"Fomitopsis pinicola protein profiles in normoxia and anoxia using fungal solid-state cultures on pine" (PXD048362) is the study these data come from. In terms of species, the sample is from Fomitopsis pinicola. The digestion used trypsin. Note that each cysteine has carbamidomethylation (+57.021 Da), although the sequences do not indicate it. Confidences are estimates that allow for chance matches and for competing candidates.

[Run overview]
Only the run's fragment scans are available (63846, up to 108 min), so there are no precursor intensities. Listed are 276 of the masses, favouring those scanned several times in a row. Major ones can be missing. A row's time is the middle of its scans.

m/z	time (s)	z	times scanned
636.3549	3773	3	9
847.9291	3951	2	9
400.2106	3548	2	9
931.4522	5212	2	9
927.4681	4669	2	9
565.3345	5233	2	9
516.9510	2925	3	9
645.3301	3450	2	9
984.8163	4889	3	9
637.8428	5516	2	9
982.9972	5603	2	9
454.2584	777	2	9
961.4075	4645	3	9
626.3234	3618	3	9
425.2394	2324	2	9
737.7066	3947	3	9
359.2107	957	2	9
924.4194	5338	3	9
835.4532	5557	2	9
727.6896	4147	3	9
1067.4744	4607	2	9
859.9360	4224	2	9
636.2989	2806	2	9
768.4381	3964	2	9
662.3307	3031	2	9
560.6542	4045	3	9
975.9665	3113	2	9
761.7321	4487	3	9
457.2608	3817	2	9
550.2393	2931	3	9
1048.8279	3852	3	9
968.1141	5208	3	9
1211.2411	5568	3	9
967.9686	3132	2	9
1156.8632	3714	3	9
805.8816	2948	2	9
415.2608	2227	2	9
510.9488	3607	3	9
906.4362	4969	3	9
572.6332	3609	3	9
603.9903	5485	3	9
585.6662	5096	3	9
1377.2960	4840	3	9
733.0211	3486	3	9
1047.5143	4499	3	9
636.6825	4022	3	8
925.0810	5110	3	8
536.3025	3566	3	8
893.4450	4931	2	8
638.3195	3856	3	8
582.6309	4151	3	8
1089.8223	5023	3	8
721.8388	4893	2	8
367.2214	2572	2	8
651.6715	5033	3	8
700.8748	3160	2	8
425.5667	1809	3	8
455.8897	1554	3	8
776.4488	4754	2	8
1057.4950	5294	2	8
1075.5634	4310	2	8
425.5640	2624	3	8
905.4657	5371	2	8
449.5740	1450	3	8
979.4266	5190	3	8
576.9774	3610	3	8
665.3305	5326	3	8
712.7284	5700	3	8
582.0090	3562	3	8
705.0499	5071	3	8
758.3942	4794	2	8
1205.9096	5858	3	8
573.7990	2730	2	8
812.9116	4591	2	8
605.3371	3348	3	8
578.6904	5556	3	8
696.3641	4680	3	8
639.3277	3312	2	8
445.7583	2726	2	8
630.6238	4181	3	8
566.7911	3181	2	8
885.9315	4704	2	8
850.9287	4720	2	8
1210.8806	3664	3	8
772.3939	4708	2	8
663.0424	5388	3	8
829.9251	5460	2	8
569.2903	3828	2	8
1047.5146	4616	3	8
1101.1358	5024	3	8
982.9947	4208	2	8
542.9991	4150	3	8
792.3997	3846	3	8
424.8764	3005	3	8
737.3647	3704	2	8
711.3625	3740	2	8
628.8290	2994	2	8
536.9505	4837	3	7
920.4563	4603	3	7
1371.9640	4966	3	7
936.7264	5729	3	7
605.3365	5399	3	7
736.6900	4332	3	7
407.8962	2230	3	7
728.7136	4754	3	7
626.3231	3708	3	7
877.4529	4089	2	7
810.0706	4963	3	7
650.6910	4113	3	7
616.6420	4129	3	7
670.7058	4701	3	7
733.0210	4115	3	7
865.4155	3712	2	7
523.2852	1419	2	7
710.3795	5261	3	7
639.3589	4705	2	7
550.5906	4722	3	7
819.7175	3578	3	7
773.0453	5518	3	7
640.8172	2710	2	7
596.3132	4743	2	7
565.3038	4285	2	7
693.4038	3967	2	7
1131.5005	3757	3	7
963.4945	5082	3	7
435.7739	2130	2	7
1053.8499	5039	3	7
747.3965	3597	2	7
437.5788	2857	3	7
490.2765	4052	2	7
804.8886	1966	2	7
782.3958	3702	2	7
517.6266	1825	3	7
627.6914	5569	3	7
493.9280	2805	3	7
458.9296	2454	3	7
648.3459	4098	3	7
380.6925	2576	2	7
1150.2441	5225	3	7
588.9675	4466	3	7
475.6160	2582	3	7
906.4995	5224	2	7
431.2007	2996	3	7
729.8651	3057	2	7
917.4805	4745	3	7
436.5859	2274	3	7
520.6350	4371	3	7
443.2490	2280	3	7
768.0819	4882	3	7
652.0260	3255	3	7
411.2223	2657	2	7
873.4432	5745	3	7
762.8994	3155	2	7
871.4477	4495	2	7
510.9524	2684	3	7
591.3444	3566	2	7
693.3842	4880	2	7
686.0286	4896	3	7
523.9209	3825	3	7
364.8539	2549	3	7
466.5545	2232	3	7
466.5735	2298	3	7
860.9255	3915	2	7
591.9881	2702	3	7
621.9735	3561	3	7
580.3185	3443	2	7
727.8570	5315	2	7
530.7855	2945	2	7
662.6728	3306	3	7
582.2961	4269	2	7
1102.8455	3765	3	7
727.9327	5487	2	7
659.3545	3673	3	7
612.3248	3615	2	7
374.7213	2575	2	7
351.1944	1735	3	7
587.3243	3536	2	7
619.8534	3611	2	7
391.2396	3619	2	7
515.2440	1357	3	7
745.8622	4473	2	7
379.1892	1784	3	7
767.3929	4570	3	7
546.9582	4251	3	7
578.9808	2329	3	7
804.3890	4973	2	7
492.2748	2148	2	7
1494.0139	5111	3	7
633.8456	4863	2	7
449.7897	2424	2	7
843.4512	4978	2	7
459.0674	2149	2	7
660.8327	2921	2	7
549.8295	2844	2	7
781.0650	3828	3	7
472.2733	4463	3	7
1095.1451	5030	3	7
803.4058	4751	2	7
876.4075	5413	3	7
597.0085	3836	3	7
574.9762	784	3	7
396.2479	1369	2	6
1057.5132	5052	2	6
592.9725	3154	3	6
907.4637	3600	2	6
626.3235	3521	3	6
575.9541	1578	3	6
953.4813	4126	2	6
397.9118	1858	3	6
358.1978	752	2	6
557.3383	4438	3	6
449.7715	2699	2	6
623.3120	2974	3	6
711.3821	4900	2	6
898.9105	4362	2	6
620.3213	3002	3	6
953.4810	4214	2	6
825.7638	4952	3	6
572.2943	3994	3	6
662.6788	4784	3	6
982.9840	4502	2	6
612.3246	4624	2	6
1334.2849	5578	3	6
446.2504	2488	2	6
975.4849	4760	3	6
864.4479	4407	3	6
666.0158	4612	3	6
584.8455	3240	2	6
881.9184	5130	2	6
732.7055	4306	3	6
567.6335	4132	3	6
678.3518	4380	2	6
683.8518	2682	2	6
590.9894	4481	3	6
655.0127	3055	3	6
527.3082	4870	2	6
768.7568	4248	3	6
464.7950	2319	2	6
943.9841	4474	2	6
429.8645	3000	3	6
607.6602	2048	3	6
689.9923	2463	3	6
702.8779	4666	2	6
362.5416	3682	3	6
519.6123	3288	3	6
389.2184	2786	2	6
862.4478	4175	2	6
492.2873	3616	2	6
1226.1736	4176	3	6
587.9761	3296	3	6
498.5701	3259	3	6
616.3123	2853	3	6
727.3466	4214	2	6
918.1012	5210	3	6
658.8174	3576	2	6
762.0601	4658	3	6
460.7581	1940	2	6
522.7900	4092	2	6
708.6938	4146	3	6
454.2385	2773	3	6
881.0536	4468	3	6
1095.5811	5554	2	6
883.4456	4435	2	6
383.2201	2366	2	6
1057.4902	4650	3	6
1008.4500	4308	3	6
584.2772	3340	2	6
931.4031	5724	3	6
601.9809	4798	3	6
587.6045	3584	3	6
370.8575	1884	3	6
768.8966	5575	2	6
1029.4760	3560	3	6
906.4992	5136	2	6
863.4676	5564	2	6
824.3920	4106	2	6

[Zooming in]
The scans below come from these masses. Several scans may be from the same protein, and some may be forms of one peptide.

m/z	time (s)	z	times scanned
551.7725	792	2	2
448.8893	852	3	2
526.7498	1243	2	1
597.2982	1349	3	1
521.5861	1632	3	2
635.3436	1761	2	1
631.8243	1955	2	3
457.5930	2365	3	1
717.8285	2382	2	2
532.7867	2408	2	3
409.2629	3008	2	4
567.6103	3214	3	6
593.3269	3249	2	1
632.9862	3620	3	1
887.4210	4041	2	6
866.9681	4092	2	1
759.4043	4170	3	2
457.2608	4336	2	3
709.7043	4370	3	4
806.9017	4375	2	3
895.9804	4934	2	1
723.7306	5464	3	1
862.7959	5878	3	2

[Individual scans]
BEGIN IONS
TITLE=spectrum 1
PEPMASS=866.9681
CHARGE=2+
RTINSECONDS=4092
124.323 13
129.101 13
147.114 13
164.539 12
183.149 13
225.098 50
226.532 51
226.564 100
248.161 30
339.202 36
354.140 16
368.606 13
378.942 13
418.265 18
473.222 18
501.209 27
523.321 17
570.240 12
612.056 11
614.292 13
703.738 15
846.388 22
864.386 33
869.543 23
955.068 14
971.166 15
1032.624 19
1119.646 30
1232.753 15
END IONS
Peak annotations: y1 +K at 147.114; y2 +T at 248.161; y4 +AV at 418.265; y8 at 869.543; y9 +Y at 1032.624; y10 +S at 1119.646; b2 +HS at 225.098; b3 +E at 354.140; b4 +F at 501.209; b5 +I at 614.292; b7 +SY at 864.386; y1-H2O at 129.101; b7-H2O at 846.388; internal-PIQ at 339.202; internal-PIQLA at 523.321
Plausible peptides:
1. HSEFISYPIQLAVTK (99%)

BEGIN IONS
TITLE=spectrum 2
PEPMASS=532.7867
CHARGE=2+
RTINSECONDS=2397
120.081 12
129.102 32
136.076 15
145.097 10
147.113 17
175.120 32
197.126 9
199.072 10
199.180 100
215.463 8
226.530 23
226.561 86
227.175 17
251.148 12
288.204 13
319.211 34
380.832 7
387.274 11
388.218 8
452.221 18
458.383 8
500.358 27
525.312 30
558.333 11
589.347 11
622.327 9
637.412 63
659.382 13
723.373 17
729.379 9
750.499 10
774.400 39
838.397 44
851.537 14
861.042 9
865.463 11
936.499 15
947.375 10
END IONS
Peak annotations: y1 +K at 147.113; y4 +GM[Oxidation]T at 452.221; y6 +GI at 622.327; y7 +T at 723.373; y8 +D at 838.397; b2 +LI at 227.175; y1-H2O at 129.102; y4-CH4SO at 388.218; y8-CH4SO at 774.400; a2 at 199.180
Plausible peptides:
1. LIDTGIGM[Oxidation]TK (50%)
2. IIDTGIGM[Oxidation]TK (50%)
I/L variants: identical fragment masses.

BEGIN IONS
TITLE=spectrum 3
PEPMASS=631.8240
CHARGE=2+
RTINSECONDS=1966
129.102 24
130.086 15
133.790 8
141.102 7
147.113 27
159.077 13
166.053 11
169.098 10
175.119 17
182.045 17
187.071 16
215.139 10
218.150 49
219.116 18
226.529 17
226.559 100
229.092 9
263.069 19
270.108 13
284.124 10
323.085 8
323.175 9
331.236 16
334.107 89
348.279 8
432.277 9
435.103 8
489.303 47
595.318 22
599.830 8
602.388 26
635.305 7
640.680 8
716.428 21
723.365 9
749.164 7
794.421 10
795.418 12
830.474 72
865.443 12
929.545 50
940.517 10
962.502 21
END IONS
Peak annotations: y1 +K at 147.113; y2 +A at 218.150; y3 +I at 331.236; y4 +T at 432.277; y5 +G at 489.303; y6 +L at 602.388; y7 +N at 716.428; y8 +N at 830.474; y9 +V at 929.545; b2 +AD at 187.071; b3 +M[Oxidation] at 334.107; y1-H2O at 129.102; y1-NH3 at 130.086; b3-CH4SO at 270.108; a2 at 159.077; internal-TI at 215.139; internal-NN at 229.092; internal-DM[Oxidation] at 263.069
Plausible peptides:
1. ADM[Oxidation]VNNLGTIAK (99%)

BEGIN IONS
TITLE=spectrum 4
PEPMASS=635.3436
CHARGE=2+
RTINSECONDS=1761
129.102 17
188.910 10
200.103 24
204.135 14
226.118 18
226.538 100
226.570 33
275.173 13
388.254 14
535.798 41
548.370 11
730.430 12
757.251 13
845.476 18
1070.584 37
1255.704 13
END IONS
Peak annotations: y2 +GK at 204.135; y3 +A at 275.173; y4 +L at 388.254; y8 at 845.476; y10 +PQ at 1070.584; y10²⁺ at 535.798; b2 +AQ at 200.103; y1-H2O at 129.102; internal-QP at 226.118
Plausible peptides:
1. AQPQDTQILAGK (90%)

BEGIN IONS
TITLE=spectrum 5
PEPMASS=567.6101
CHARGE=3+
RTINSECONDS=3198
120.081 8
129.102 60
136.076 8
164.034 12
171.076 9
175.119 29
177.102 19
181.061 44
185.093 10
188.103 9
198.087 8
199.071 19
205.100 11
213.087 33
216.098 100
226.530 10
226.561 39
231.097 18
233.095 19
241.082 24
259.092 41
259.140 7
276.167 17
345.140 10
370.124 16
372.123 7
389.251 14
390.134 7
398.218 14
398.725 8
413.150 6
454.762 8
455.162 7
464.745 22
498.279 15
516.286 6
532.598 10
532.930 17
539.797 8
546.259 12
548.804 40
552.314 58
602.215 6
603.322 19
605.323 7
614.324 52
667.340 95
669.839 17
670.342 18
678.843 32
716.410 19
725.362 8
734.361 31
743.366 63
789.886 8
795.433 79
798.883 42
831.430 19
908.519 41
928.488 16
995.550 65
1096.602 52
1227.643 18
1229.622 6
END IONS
Peak annotations: y1 +R at 175.119; y2 +T at 276.167; y3 +I at 389.251; y4 +Y at 552.314; y5 +D at 667.340; y6 +K at 795.433; y6²⁺ at 398.218; y7 +L at 908.519; y7²⁺ at 454.762; y8 +S at 995.550; y8²⁺ at 498.279; y9 +T at 1096.602; y9²⁺ at 548.804; y10 +M at 1227.643; y10²⁺ at 614.324; y11²⁺ +E at 678.843; y12²⁺ +E at 743.366; b2 +SQ at 216.098; b3 +E at 345.140; y2-NH3 at 259.140; y9-H2O²⁺ at 539.797; y10-H2O²⁺ at 605.323; y11-H2O²⁺ at 669.839; y12-H2O²⁺ at 734.361; y13-NH3²⁺ at 798.883; b2-H2O at 198.087; b2-NH3 at 199.071; a2 at 188.103; internal-MT-CO at 205.100; internal-EE-CO at 231.097; internal-MT at 233.095; internal-EE-H2O at 241.082; internal-EE at 259.092; internal-EEM-H2O at 372.123; internal-EEM at 390.134; Y immonium at 136.076; y11-H2O²⁺+i at 670.342
Plausible peptides:
1. SQEEMTSLKDYITR (99%)
Probable second peptide in the scan: GFPDLSANGVR, charge 2, m/z 566.79; its peaks: y5 at 516.286; y6 at 603.322; y8 at 831.430; y9 at 928.488

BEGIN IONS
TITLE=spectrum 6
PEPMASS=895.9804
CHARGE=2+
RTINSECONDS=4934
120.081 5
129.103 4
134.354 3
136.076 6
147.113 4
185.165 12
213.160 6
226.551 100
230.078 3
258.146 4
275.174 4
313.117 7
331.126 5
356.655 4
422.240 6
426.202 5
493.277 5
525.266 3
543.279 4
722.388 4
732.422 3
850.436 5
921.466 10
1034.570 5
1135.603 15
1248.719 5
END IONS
Peak annotations: y1 +K at 147.113; y2 +Q at 275.174; y3 +F at 422.240; y4 +A at 493.277; y7 +EVE at 850.436; y8 +A at 921.466; y9 +L at 1034.570; y10 +T at 1135.603; b2 +VI at 213.160; b5 +NDT at 543.279; y1-H2O at 129.103; y2-NH3 at 258.146; b5-H2O at 525.266; a2 at 185.165; internal-NDT-H2O at 313.117; internal-NDT at 331.126; F immonium at 120.081
Plausible peptides:
1. VINDTITLAEVEAFQK (99%)

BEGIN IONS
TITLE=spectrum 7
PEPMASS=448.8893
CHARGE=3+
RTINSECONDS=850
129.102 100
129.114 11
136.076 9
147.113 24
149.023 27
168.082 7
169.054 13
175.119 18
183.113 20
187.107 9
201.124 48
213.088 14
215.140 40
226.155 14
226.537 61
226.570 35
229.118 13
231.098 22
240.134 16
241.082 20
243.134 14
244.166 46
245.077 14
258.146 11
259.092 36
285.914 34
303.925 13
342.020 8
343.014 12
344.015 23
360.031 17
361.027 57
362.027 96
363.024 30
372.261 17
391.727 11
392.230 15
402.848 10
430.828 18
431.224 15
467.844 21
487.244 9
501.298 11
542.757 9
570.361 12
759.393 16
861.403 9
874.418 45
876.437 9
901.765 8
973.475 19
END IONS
Peak annotations: y1 +K at 147.113; y2 +P at 244.166; y3 +K at 372.261; y4 +E at 501.298; y6 +EE at 759.393; y7 +D at 874.418; y8 +V at 973.475; y8²⁺ at 487.244; b2 +IE at 243.134; y1-H2O at 129.102; y2-H2O at 226.155; y9-H2O²⁺ at 542.757; a2 at 215.140
Plausible peptides:
1. IEEVDEEEKPK (99%)

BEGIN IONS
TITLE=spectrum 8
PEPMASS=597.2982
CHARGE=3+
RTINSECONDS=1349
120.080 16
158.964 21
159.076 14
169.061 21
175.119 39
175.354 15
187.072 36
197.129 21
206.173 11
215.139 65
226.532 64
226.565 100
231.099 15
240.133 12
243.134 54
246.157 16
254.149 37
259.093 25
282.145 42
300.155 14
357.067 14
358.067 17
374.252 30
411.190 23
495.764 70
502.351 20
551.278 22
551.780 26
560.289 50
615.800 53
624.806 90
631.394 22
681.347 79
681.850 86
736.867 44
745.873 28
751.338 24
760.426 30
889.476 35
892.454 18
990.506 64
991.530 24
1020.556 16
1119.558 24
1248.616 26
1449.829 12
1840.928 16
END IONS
Peak annotations: y1 +R at 175.119; y2 +A at 246.157; y3 +K at 374.252; y4 +K at 502.351; y5 +E at 631.394; y6 +E at 760.426; y7 +E at 889.476; y8 +T at 990.506; y8²⁺ at 495.764; y9 +E at 1119.558; y9²⁺ at 560.289; y10 +E at 1248.616; y10²⁺ at 624.806; y11²⁺ +L at 681.347; y12²⁺ +E at 745.873; b2 +EG at 187.072; b3 +L at 300.155; y9-H2O²⁺ at 551.278; y9-NH3²⁺ at 551.780; y10-H2O²⁺ at 615.800; y12-H2O²⁺ at 736.867; b2-H2O at 169.061; b3-H2O at 282.145; b4-H2O at 411.190; a2 at 159.076; internal-LE-CO at 215.139; internal-ET at 231.099; internal-LE at 243.134; internal-EE at 259.093; y11²⁺+i at 681.850
Plausible peptides:
1. EGLELEETEEEKKAR (99%)

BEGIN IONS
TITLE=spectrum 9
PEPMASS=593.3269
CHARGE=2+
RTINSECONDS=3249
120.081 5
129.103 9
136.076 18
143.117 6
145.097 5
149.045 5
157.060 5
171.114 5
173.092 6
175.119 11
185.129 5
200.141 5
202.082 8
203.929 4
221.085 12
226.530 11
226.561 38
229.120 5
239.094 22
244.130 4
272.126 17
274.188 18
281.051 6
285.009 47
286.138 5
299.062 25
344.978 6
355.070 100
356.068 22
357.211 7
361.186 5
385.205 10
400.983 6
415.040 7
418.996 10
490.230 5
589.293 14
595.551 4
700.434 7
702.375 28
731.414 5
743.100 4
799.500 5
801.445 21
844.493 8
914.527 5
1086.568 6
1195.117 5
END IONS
Peak annotations: y1 +R at 175.119; y3 +AD at 361.186; y4 +E at 490.230; y5 +V at 589.293; y6 +I at 702.375; y7 +V at 801.445; y8 +L at 914.527; y10 +GD at 1086.568; b3 +VGD at 272.126; b4 +L at 385.205; a2 at 129.103; a3 at 244.130; a4 at 357.211; internal-GDL at 286.138
Plausible peptides:
1. VGDLVIVEADR (99%)

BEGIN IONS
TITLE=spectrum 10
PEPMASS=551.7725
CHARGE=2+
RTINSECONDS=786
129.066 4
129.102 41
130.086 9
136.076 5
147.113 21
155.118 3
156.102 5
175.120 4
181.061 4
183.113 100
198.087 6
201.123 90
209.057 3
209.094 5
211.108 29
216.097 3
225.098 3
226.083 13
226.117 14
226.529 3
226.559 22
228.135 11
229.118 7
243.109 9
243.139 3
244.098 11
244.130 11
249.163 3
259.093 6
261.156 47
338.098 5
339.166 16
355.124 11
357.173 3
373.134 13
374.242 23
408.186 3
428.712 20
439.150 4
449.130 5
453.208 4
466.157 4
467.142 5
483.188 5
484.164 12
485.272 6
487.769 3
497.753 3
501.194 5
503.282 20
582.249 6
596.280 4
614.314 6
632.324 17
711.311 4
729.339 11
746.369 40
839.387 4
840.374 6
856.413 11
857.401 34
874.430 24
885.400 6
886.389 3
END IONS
Peak annotations: y1 +K at 147.113; y2 +N at 261.156; y3 +L at 374.242; y4 +E at 503.282; y5 +E at 632.324; y6 +N at 746.369; y7 +Q at 874.430; b2 +EV at 229.118; b3 +Q at 357.173; y1-H2O at 129.102; y1-NH3 at 130.086; y2-NH3 at 244.130; y4-H2O at 485.272; y4-H2O²⁺ at 243.139; y5-H2O at 614.314; y6-NH3 at 729.339; y7-H2O at 856.413; y7-NH3 at 857.401; y7-H2O²⁺ at 428.712; b2-H2O at 211.108; b3-H2O at 339.166; b4-H2O at 453.208; b5-H2O at 582.249; a2 at 201.123; internal-VQ at 228.135; internal-QN at 243.109; internal-EE at 259.093; internal-NEE-H2O at 355.124; internal-NEE at 373.134; internal-QNEE at 501.194
Plausible peptides:
1. EVQNEELNK (99%)

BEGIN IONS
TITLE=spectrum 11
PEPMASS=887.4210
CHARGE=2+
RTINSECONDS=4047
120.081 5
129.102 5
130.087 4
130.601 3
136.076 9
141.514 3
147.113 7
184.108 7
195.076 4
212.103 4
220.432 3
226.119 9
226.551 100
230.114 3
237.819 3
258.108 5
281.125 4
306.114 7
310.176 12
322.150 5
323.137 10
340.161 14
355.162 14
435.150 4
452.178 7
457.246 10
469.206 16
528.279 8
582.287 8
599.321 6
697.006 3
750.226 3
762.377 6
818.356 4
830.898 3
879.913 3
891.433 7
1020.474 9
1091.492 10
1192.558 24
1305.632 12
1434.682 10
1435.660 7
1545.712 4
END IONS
Peak annotations: y1 +K at 147.113; y2 +Y at 310.176; y3 +F at 457.246; y4 +A at 528.279; y5 +A at 599.321; y6 +Y at 762.377; y7 +E at 891.433; y8 +E at 1020.474; y9 +A at 1091.492; y10 +T at 1192.558; y11 +I at 1305.632; y12 +E at 1434.682; b2 +NP at 212.103; b3 +Q at 340.161; b4 +E at 469.206; b5 +I at 582.287; y1-H2O at 129.102; y1-NH3 at 130.087; y13-NH3 at 1545.712; b2-NH3 at 195.076; b3-H2O at 322.150; b3-NH3 at 323.137; b4-NH3 at 452.178; a2 at 184.108; internal-PQ at 226.119; internal-QE-CO at 230.114; internal-QE at 258.108; internal-PQE at 355.162; F immonium at 120.081; Y immonium at 136.076
Plausible peptides:
1. NPQEITAEEYAAFYK (99%)

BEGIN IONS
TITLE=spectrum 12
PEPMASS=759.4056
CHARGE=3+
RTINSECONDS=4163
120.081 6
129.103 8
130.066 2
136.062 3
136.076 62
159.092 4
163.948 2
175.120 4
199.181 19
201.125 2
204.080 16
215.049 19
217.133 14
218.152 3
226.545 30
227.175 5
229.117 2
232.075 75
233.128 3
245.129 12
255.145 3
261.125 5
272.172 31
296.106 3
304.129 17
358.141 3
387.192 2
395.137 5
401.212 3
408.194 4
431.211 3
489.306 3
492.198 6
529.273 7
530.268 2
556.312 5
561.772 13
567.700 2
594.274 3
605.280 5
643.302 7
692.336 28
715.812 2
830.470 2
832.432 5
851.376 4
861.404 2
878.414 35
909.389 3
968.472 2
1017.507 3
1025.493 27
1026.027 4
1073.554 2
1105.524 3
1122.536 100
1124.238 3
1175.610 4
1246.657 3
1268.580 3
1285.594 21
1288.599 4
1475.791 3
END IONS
Peak annotations: y2 +AK at 218.152; y5 +GTI at 489.306; y8 +NNL at 830.470; y11 +DMV at 1175.610; y12 +A at 1246.657; y14 +TK at 1475.791; y16²⁺ +GM at 832.432; b2 +LI at 227.175; y1-H2O at 129.103; y2-NH3 at 201.125; y21-NH3²⁺ at 1073.554; a2 at 199.181
Plausible peptides:
1. LIDTGIGMTKADMVNNLGTIAK (45%)
2. IIDTGIGMTKADMVNNLGTIAK (45%)
I/L variants: identical fragment masses.
Probable second peptide in the scan: ACYPFWYQEPR, charge 2, m/z 758.84; its peaks: y1 at 175.120; b2 at 232.075; y2 at 272.172; b3 at 395.137; y4 at 529.273; y5 at 692.336; y6 at 878.414; y7 at 1025.493; y8 at 1122.536

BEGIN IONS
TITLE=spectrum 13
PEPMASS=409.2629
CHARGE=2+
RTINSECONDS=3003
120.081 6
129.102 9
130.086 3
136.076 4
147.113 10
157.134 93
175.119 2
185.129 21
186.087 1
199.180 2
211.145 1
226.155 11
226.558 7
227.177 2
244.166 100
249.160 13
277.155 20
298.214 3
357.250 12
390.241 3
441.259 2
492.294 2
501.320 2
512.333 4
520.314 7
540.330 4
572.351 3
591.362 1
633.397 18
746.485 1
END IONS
Peak annotations: y1 +K at 147.113; y2 +P at 244.166; y3 +I at 357.250; y4 +Y at 520.314; y5 +L at 633.397; y6 +I at 746.485; b2 +AI at 185.129; b3 +L at 298.214; y1-H2O at 129.102; y1-NH3 at 130.086; y2-H2O at 226.155; a2 at 157.134; internal-IL-CO at 199.180; internal-IP at 211.145; internal-IL at 227.177; internal-LY-CO at 249.160; internal-LY at 277.155; internal-ILY at 390.241; Y immonium at 136.076
Plausible peptides:
1. AILYIPK (99%)

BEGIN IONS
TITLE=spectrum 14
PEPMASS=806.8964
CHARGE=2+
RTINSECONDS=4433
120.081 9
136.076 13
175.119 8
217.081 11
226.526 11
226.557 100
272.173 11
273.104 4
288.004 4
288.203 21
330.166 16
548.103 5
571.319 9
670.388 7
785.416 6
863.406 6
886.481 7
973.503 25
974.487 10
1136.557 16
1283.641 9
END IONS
Peak annotations: y1 +R at 175.119; y2 +I at 288.203; y5 +APD at 571.319; y6 +V at 670.388; y7 +D at 785.416; y9 +ST at 973.503; y10 +Y at 1136.557; b2 +TD at 217.081; b3 +L at 330.166; F immonium at 120.081; Y immonium at 136.076
Plausible peptides:
1. TDLFYSTDVAPDIR (99%)

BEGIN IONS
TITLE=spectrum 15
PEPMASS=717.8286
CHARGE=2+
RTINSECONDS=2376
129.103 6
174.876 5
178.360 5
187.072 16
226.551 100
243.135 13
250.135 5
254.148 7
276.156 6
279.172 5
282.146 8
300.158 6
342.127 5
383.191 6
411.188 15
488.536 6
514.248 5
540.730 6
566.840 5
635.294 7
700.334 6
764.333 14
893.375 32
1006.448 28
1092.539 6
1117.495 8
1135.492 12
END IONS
Relative to scan 8, the neutral mass is about 355.23 Da lighter. Recurring here: that scan's b2 and b3. Shifted by that mass: scan 8's y5 to 276.156 (y2 here), y9 to 764.333 (y6 here), y10 to 893.375 (y7 here).
Peak annotations: y2 +EK at 276.156; y5 +TEE at 635.294; y6 +E at 764.333; y7 +E at 893.375; y8 +L at 1006.448; y9 +E at 1135.492; b2 +EG at 187.072; b3 +L at 300.158; y1-H2O at 129.103; y9-H2O at 1117.495; b3-H2O at 282.146; b4-H2O at 411.188; internal-LE at 243.135
Plausible peptides:
1. EGLELEETEEEK (99%)

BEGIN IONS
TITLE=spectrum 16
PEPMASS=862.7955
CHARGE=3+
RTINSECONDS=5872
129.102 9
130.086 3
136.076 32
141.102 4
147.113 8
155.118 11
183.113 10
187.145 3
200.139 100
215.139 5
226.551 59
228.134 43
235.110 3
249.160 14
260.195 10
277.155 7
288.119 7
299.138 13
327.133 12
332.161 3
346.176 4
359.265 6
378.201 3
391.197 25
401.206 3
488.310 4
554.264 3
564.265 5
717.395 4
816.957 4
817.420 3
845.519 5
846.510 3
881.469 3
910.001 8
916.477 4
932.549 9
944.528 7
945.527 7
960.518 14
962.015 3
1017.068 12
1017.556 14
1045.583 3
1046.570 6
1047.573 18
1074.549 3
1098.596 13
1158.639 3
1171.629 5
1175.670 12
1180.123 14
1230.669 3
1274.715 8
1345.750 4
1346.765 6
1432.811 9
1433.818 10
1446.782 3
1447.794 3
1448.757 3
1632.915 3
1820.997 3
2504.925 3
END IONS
Peak annotations: y1 +K at 147.113; y2 +L at 260.195; y3 +V at 359.265; y4 +E at 488.310; y7 +PFL at 845.519; y8 +S at 932.549; y9 +D at 1047.573; y10 +K at 1175.670; y11 +V at 1274.715; y12 +A at 1345.750; y13 +S at 1432.811; y15 +SL at 1632.915; y15²⁺ at 816.957; y16²⁺ +E at 881.469; y17²⁺ +G at 910.001; y18²⁺ +T at 960.518; y19²⁺ +L at 1017.068; y20²⁺ +Y at 1098.596; y21²⁺ +Y at 1180.123; b2 +NI at 228.134; b3 +Y at 391.197; b4 +Y at 554.264; y1-H2O at 129.102; y1-NH3 at 130.086; y10-NH3 at 1158.639; y21-NH3²⁺ at 1171.629; a2 at 200.139; internal-LT-CO at 187.145; internal-LT at 215.139; internal-IY-CO at 249.160; internal-IY at 277.155; internal-TGE at 288.119; internal-YY-CO at 299.138; internal-YY at 327.133; internal-SPF at 332.161; internal-YLT at 378.201; internal-LTGE at 401.206; Y immonium at 136.076; y13+i at 1433.818
Plausible peptides:
1. NIYYLTGESLSAVKDSPFLEVLK (99%)

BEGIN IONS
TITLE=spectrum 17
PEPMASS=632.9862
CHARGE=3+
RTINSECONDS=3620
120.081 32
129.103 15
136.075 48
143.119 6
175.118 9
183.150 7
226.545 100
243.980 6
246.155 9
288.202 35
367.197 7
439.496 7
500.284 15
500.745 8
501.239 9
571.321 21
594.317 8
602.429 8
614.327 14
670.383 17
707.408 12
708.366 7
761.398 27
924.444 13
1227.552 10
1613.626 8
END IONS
Compared with scan 14, the neutral mass is about 284.16 Da heavier. The peaks in common include scan 14's y1, y2, y5 and y6. Shifted by that mass: scan 14's b2 to 501.239 (b5 here), b3 to 614.327 (b6 here).
Peak annotations: y1 +R at 175.118; y2 +I at 288.202; y4 +PD at 500.284; y5 +A at 571.321; y6 +V at 670.383; b5 at 501.239; b6 +L at 614.327; b7 +F at 761.398; b8 +Y at 924.444; b11 +STD at 1227.552; F immonium at 120.081; Y immonium at 136.075
Plausible peptides:
1. AGRTDLFYSTDVAPDIR (99%)

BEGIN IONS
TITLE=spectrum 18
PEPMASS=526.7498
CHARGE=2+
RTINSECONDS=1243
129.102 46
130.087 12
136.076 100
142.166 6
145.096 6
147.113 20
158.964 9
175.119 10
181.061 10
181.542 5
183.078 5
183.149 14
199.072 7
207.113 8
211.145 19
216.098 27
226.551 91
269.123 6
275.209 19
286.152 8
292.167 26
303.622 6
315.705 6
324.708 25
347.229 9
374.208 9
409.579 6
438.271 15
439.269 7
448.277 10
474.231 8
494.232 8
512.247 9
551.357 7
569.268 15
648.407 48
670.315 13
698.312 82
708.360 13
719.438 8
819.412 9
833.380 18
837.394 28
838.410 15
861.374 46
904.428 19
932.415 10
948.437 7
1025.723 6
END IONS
Compared with scan 5, the neutral mass is about 648.32 Da lighter. Shared peaks include that scan's b2. Moved by the same mass: that scan's y6 to 147.113 (y1 here), y8 to 347.229 (y3 here), y9 to 448.277 (y4 here).
Peak annotations: y1 +K at 147.113; y3 +SL at 347.229; y4 +T at 448.277; y6 +EM at 708.360; y7 +E at 837.394; b2 +SQ at 216.098; y1-H2O at 129.102; y1-NH3 at 130.087; y8-NH3 at 948.437; y8-H2O²⁺ at 474.231; b2-NH3 at 199.072
Plausible peptides:
1. SQEEMTSLK (99%)
Probable second peptide in the scan: ERPEGEYAPLYKK, charge 3, m/z 527.28; its peaks: y2 at 275.209; b2 at 286.152; y3 at 438.271; b4 at 512.247; y4 at 551.357; b5 at 569.268; y5 at 648.407; b6 at 698.312; b7 at 861.374; b8 at 932.415

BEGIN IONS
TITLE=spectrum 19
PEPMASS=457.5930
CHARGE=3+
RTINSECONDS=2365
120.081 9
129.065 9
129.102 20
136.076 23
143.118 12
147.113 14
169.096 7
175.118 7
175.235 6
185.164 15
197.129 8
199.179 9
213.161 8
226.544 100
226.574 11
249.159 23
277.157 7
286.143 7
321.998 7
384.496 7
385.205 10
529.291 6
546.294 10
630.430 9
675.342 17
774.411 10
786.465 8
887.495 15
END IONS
Relative to scan 9, the neutral mass is about 185.12 Da heavier. Recurring here: scan 9's b4. Shifted by that mass: scan 9's y3 to 546.294 (y5 here), y4 to 675.342 (y6 here), y5 to 774.411 (y7 here), y6 to 887.495 (y8 here).
Peak annotations: y1 +K at 147.113; y5 at 546.294; y6 +E at 675.342; y7 +V at 774.411; y8 +I at 887.495; b4 at 385.205; a2 at 129.102
Plausible peptides:
1. VGDLVIVEADRGK (99%)

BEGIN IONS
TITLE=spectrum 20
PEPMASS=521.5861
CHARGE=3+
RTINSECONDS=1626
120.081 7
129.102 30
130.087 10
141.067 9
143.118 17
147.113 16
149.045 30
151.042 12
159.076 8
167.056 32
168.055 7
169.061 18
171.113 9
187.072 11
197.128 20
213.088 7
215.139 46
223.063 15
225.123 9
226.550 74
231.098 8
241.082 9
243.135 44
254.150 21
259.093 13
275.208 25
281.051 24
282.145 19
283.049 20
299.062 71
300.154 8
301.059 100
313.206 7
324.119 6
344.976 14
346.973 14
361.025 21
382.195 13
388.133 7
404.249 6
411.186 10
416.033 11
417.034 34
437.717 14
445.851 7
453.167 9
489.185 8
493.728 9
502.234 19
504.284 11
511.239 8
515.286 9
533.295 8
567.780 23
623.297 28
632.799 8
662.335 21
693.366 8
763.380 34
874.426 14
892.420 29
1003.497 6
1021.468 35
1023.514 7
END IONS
Relative to scan 15, this peptide measures about 128.09 Da heavier. The peaks in common include scan 15's b2 and b3. Shifted by that mass: that scan's y2 to 404.249 (y3 here), y5 to 763.380 (y6 here), y6 to 892.420 (y7 here), y7 to 1021.468 (y8 here).
Peak annotations: y1 +K at 147.113; y2 +K at 275.208; y3 +E at 404.249; y4 +E at 533.295; y5 +E at 662.335; y6 +T at 763.380; y6²⁺ at 382.195; y7 +E at 892.420; y8 +E at 1021.468; y8²⁺ at 511.239; y9²⁺ +L at 567.780; b2 +EG at 187.072; b3 +L at 300.154; y1-H2O at 129.102; y1-NH3 at 130.087; y4-H2O at 515.286; y7-H2O at 874.426; y7-H2O²⁺ at 437.717; y8-H2O²⁺ at 502.234; y10-H2O²⁺ at 623.297; b2-H2O at 169.061; b3-H2O at 282.145; b4-H2O at 411.186; a2 at 159.076; internal-EEE at 388.133; internal-EETE at 489.185
Plausible peptides:
1. EGLELEETEEEKK (99%)

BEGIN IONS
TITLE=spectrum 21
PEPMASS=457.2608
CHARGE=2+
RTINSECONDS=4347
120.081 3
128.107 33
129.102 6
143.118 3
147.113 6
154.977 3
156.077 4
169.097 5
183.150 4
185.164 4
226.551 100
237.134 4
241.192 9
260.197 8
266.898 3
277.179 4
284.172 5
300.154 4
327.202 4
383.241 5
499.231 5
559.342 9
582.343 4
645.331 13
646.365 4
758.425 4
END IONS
Peak annotations: nothing assigned
Plausible peptides: unknown

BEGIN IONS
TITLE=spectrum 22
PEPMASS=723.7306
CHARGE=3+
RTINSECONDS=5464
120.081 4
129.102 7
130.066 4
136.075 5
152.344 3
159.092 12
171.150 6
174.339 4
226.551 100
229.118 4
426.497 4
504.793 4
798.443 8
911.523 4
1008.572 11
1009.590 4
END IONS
Peak annotations: y6 at 798.443; y7 +L at 911.523; y8 +P at 1008.572; y8²⁺ at 504.793; a2 at 129.102; F immonium at 120.081; Y immonium at 136.075; W immonium at 159.092
Plausible peptides:
1. GVPLHSVPTSWPLYIVEFK (60%)
2. something unlisted (40%)

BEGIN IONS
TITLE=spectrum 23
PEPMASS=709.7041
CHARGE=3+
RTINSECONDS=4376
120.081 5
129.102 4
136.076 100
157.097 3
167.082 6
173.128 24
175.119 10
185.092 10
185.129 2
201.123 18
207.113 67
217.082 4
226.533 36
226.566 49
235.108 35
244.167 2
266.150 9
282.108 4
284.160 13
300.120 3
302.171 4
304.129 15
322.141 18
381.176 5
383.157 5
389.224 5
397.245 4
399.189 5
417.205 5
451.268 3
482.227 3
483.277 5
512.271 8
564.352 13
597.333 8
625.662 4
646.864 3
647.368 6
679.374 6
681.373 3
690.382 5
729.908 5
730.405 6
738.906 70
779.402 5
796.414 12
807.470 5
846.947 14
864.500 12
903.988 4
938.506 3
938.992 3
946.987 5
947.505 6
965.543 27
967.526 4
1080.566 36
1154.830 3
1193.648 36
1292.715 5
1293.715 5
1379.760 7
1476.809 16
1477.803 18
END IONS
Peak annotations: y1 +R at 175.119; y3 +YI at 451.268; y4 +L at 564.352; y5 +D at 679.374; y6 +K at 807.470; y7 +G at 864.500; y8 +T at 965.543; y8²⁺ at 483.277; y9 +D at 1080.566; y10 +L at 1193.648; y10²⁺ at 597.333; y11 +V at 1292.715; y11²⁺ at 646.864; y12 +S at 1379.760; y12²⁺ at 690.382; y13 +P at 1476.809; y13²⁺ at 738.906; y14²⁺ +D at 796.414; y15²⁺ +T at 846.947; y17²⁺ +SL at 946.987; b2 +YA at 235.108; b3 +S at 322.141; y12-H2O²⁺ at 681.373; y13-H2O²⁺ at 729.908; y13-NH3²⁺ at 730.405; y17-NH3²⁺ at 938.506; b3-H2O at 304.129; b4-H2O at 417.205; a2 at 207.113; internal-PS-CO at 157.097; internal-PS-H2O at 167.082; internal-SL-CO at 173.128; internal-PS at 185.092; internal-SL at 201.123; internal-TD at 217.082; internal-PSV-H2O at 266.150; internal-DPS-H2O at 282.108; internal-PSV at 284.160; internal-DPS at 300.120; internal-SLT at 302.171; internal-PSVL at 397.245; internal-DPSV at 399.189; internal-PSVLD at 512.271; Y immonium at 136.076; y11+i at 1293.715; y13+i at 1477.803
Plausible peptides:
1. YASLTDPSVLDTGKDLYIR (99%)

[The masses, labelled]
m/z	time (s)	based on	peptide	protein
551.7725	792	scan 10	EVQNEELNK	Histidine kinase/HSP90-like ATPase domain-containing protein (S8EQ62)
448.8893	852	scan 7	IEEVDEEEKPK	Histidine kinase/HSP90-like ATPase domain-containing protein (S8EQ62)
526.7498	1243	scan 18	SQEEMTSLK	Histidine kinase/HSP90-like ATPase domain-containing protein (S8EQ62)
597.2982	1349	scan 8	EGLELEETEEEKKAR	Histidine kinase/HSP90-like ATPase domain-containing protein (S8EQ62)
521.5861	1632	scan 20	EGLELEETEEEKK	Histidine kinase/HSP90-like ATPase domain-containing protein (S8EQ62)
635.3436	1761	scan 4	AQPQDTQILAGK	PSP1 C-terminal domain-containing protein (S8FDN2)
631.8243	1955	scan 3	ADM[Oxidation]VNNLGTIAK	Histidine kinase/HSP90-like ATPase domain-containing protein (S8EQ62)
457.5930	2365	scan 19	VGDLVIVEADRGK	PSP1 C-terminal domain-containing protein (S8FDN2)
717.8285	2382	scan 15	EGLELEETEEEK	Histidine kinase/HSP90-like ATPase domain-containing protein (S8EQ62)
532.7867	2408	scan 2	LIDTGIGM[Oxidation]TK (I or L uncertain)	Histidine kinase/HSP90-like ATPase domain-containing protein (S8EQ62)
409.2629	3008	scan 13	AILYIPK	Histidine kinase/HSP90-like ATPase domain-containing protein (S8EQ62)
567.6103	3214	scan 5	SQEEMTSLKDYITR	Histidine kinase/HSP90-like ATPase domain-containing protein (S8EQ62)
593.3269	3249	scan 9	VGDLVIVEADR	PSP1 C-terminal domain-containing protein (S8FDN2)
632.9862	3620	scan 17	AGRTDLFYSTDVAPDIR	PSP1 C-terminal domain-containing protein (S8FDN2)
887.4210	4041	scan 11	NPQEITAEEYAAFYK	Histidine kinase/HSP90-like ATPase domain-containing protein (S8EQ62)
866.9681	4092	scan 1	HSEFISYPIQLAVTK	Histidine kinase/HSP90-like ATPase domain-containing protein (S8EQ62)
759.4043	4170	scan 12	LIDTGIGMTKADMVNNLGTIAK (I or L uncertain)	Histidine kinase/HSP90-like ATPase domain-containing protein (S8EQ62)
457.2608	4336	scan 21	no label	-
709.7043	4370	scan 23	YASLTDPSVLDTGKDLYIR	Histidine kinase/HSP90-like ATPase domain-containing protein (S8EQ62)
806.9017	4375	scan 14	TDLFYSTDVAPDIR	PSP1 C-terminal domain-containing protein (S8FDN2)
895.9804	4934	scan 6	VINDTITLAEVEAFQK	PSP1 C-terminal domain-containing protein (S8FDN2)
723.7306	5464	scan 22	GVPLHSVPTSWPLYIVEFK (uncertain)	PSP1 C-terminal domain-containing protein (S8FDN2), if the peptide is right
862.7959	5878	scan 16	NIYYLTGESLSAVKDSPFLEVLK	Histidine kinase/HSP90-like ATPase domain-containing protein (S8EQ62)

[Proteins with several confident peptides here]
- Scans 1, 2, 3, 5, 7, 8, 10, 11, 12, 13, 15, 16, 18, 20 and 23: 15 peptides of Histidine kinase/HSP90-like ATPase domain-containing protein (FOMPIDRAFT_1109676, S8EQ62, Fomitopsis schrenkii). These scans cover residues 47-65, 77-98, 197-211, 238-248, 257-265, 273-287, 312-318, 443-456, 463-485 and 520-534 of its 702 residues.
- Scans 4, 6, 9, 14, 17 and 19: 6 peptides of PSP1 C-terminal domain-containing protein (FOMPIDRAFT_1124226, S8FDN2, Fomitopsis schrenkii). These scans cover residues 508-537, 542-557 and 594-605 of its 681 residues. Scan 22 may belong here too.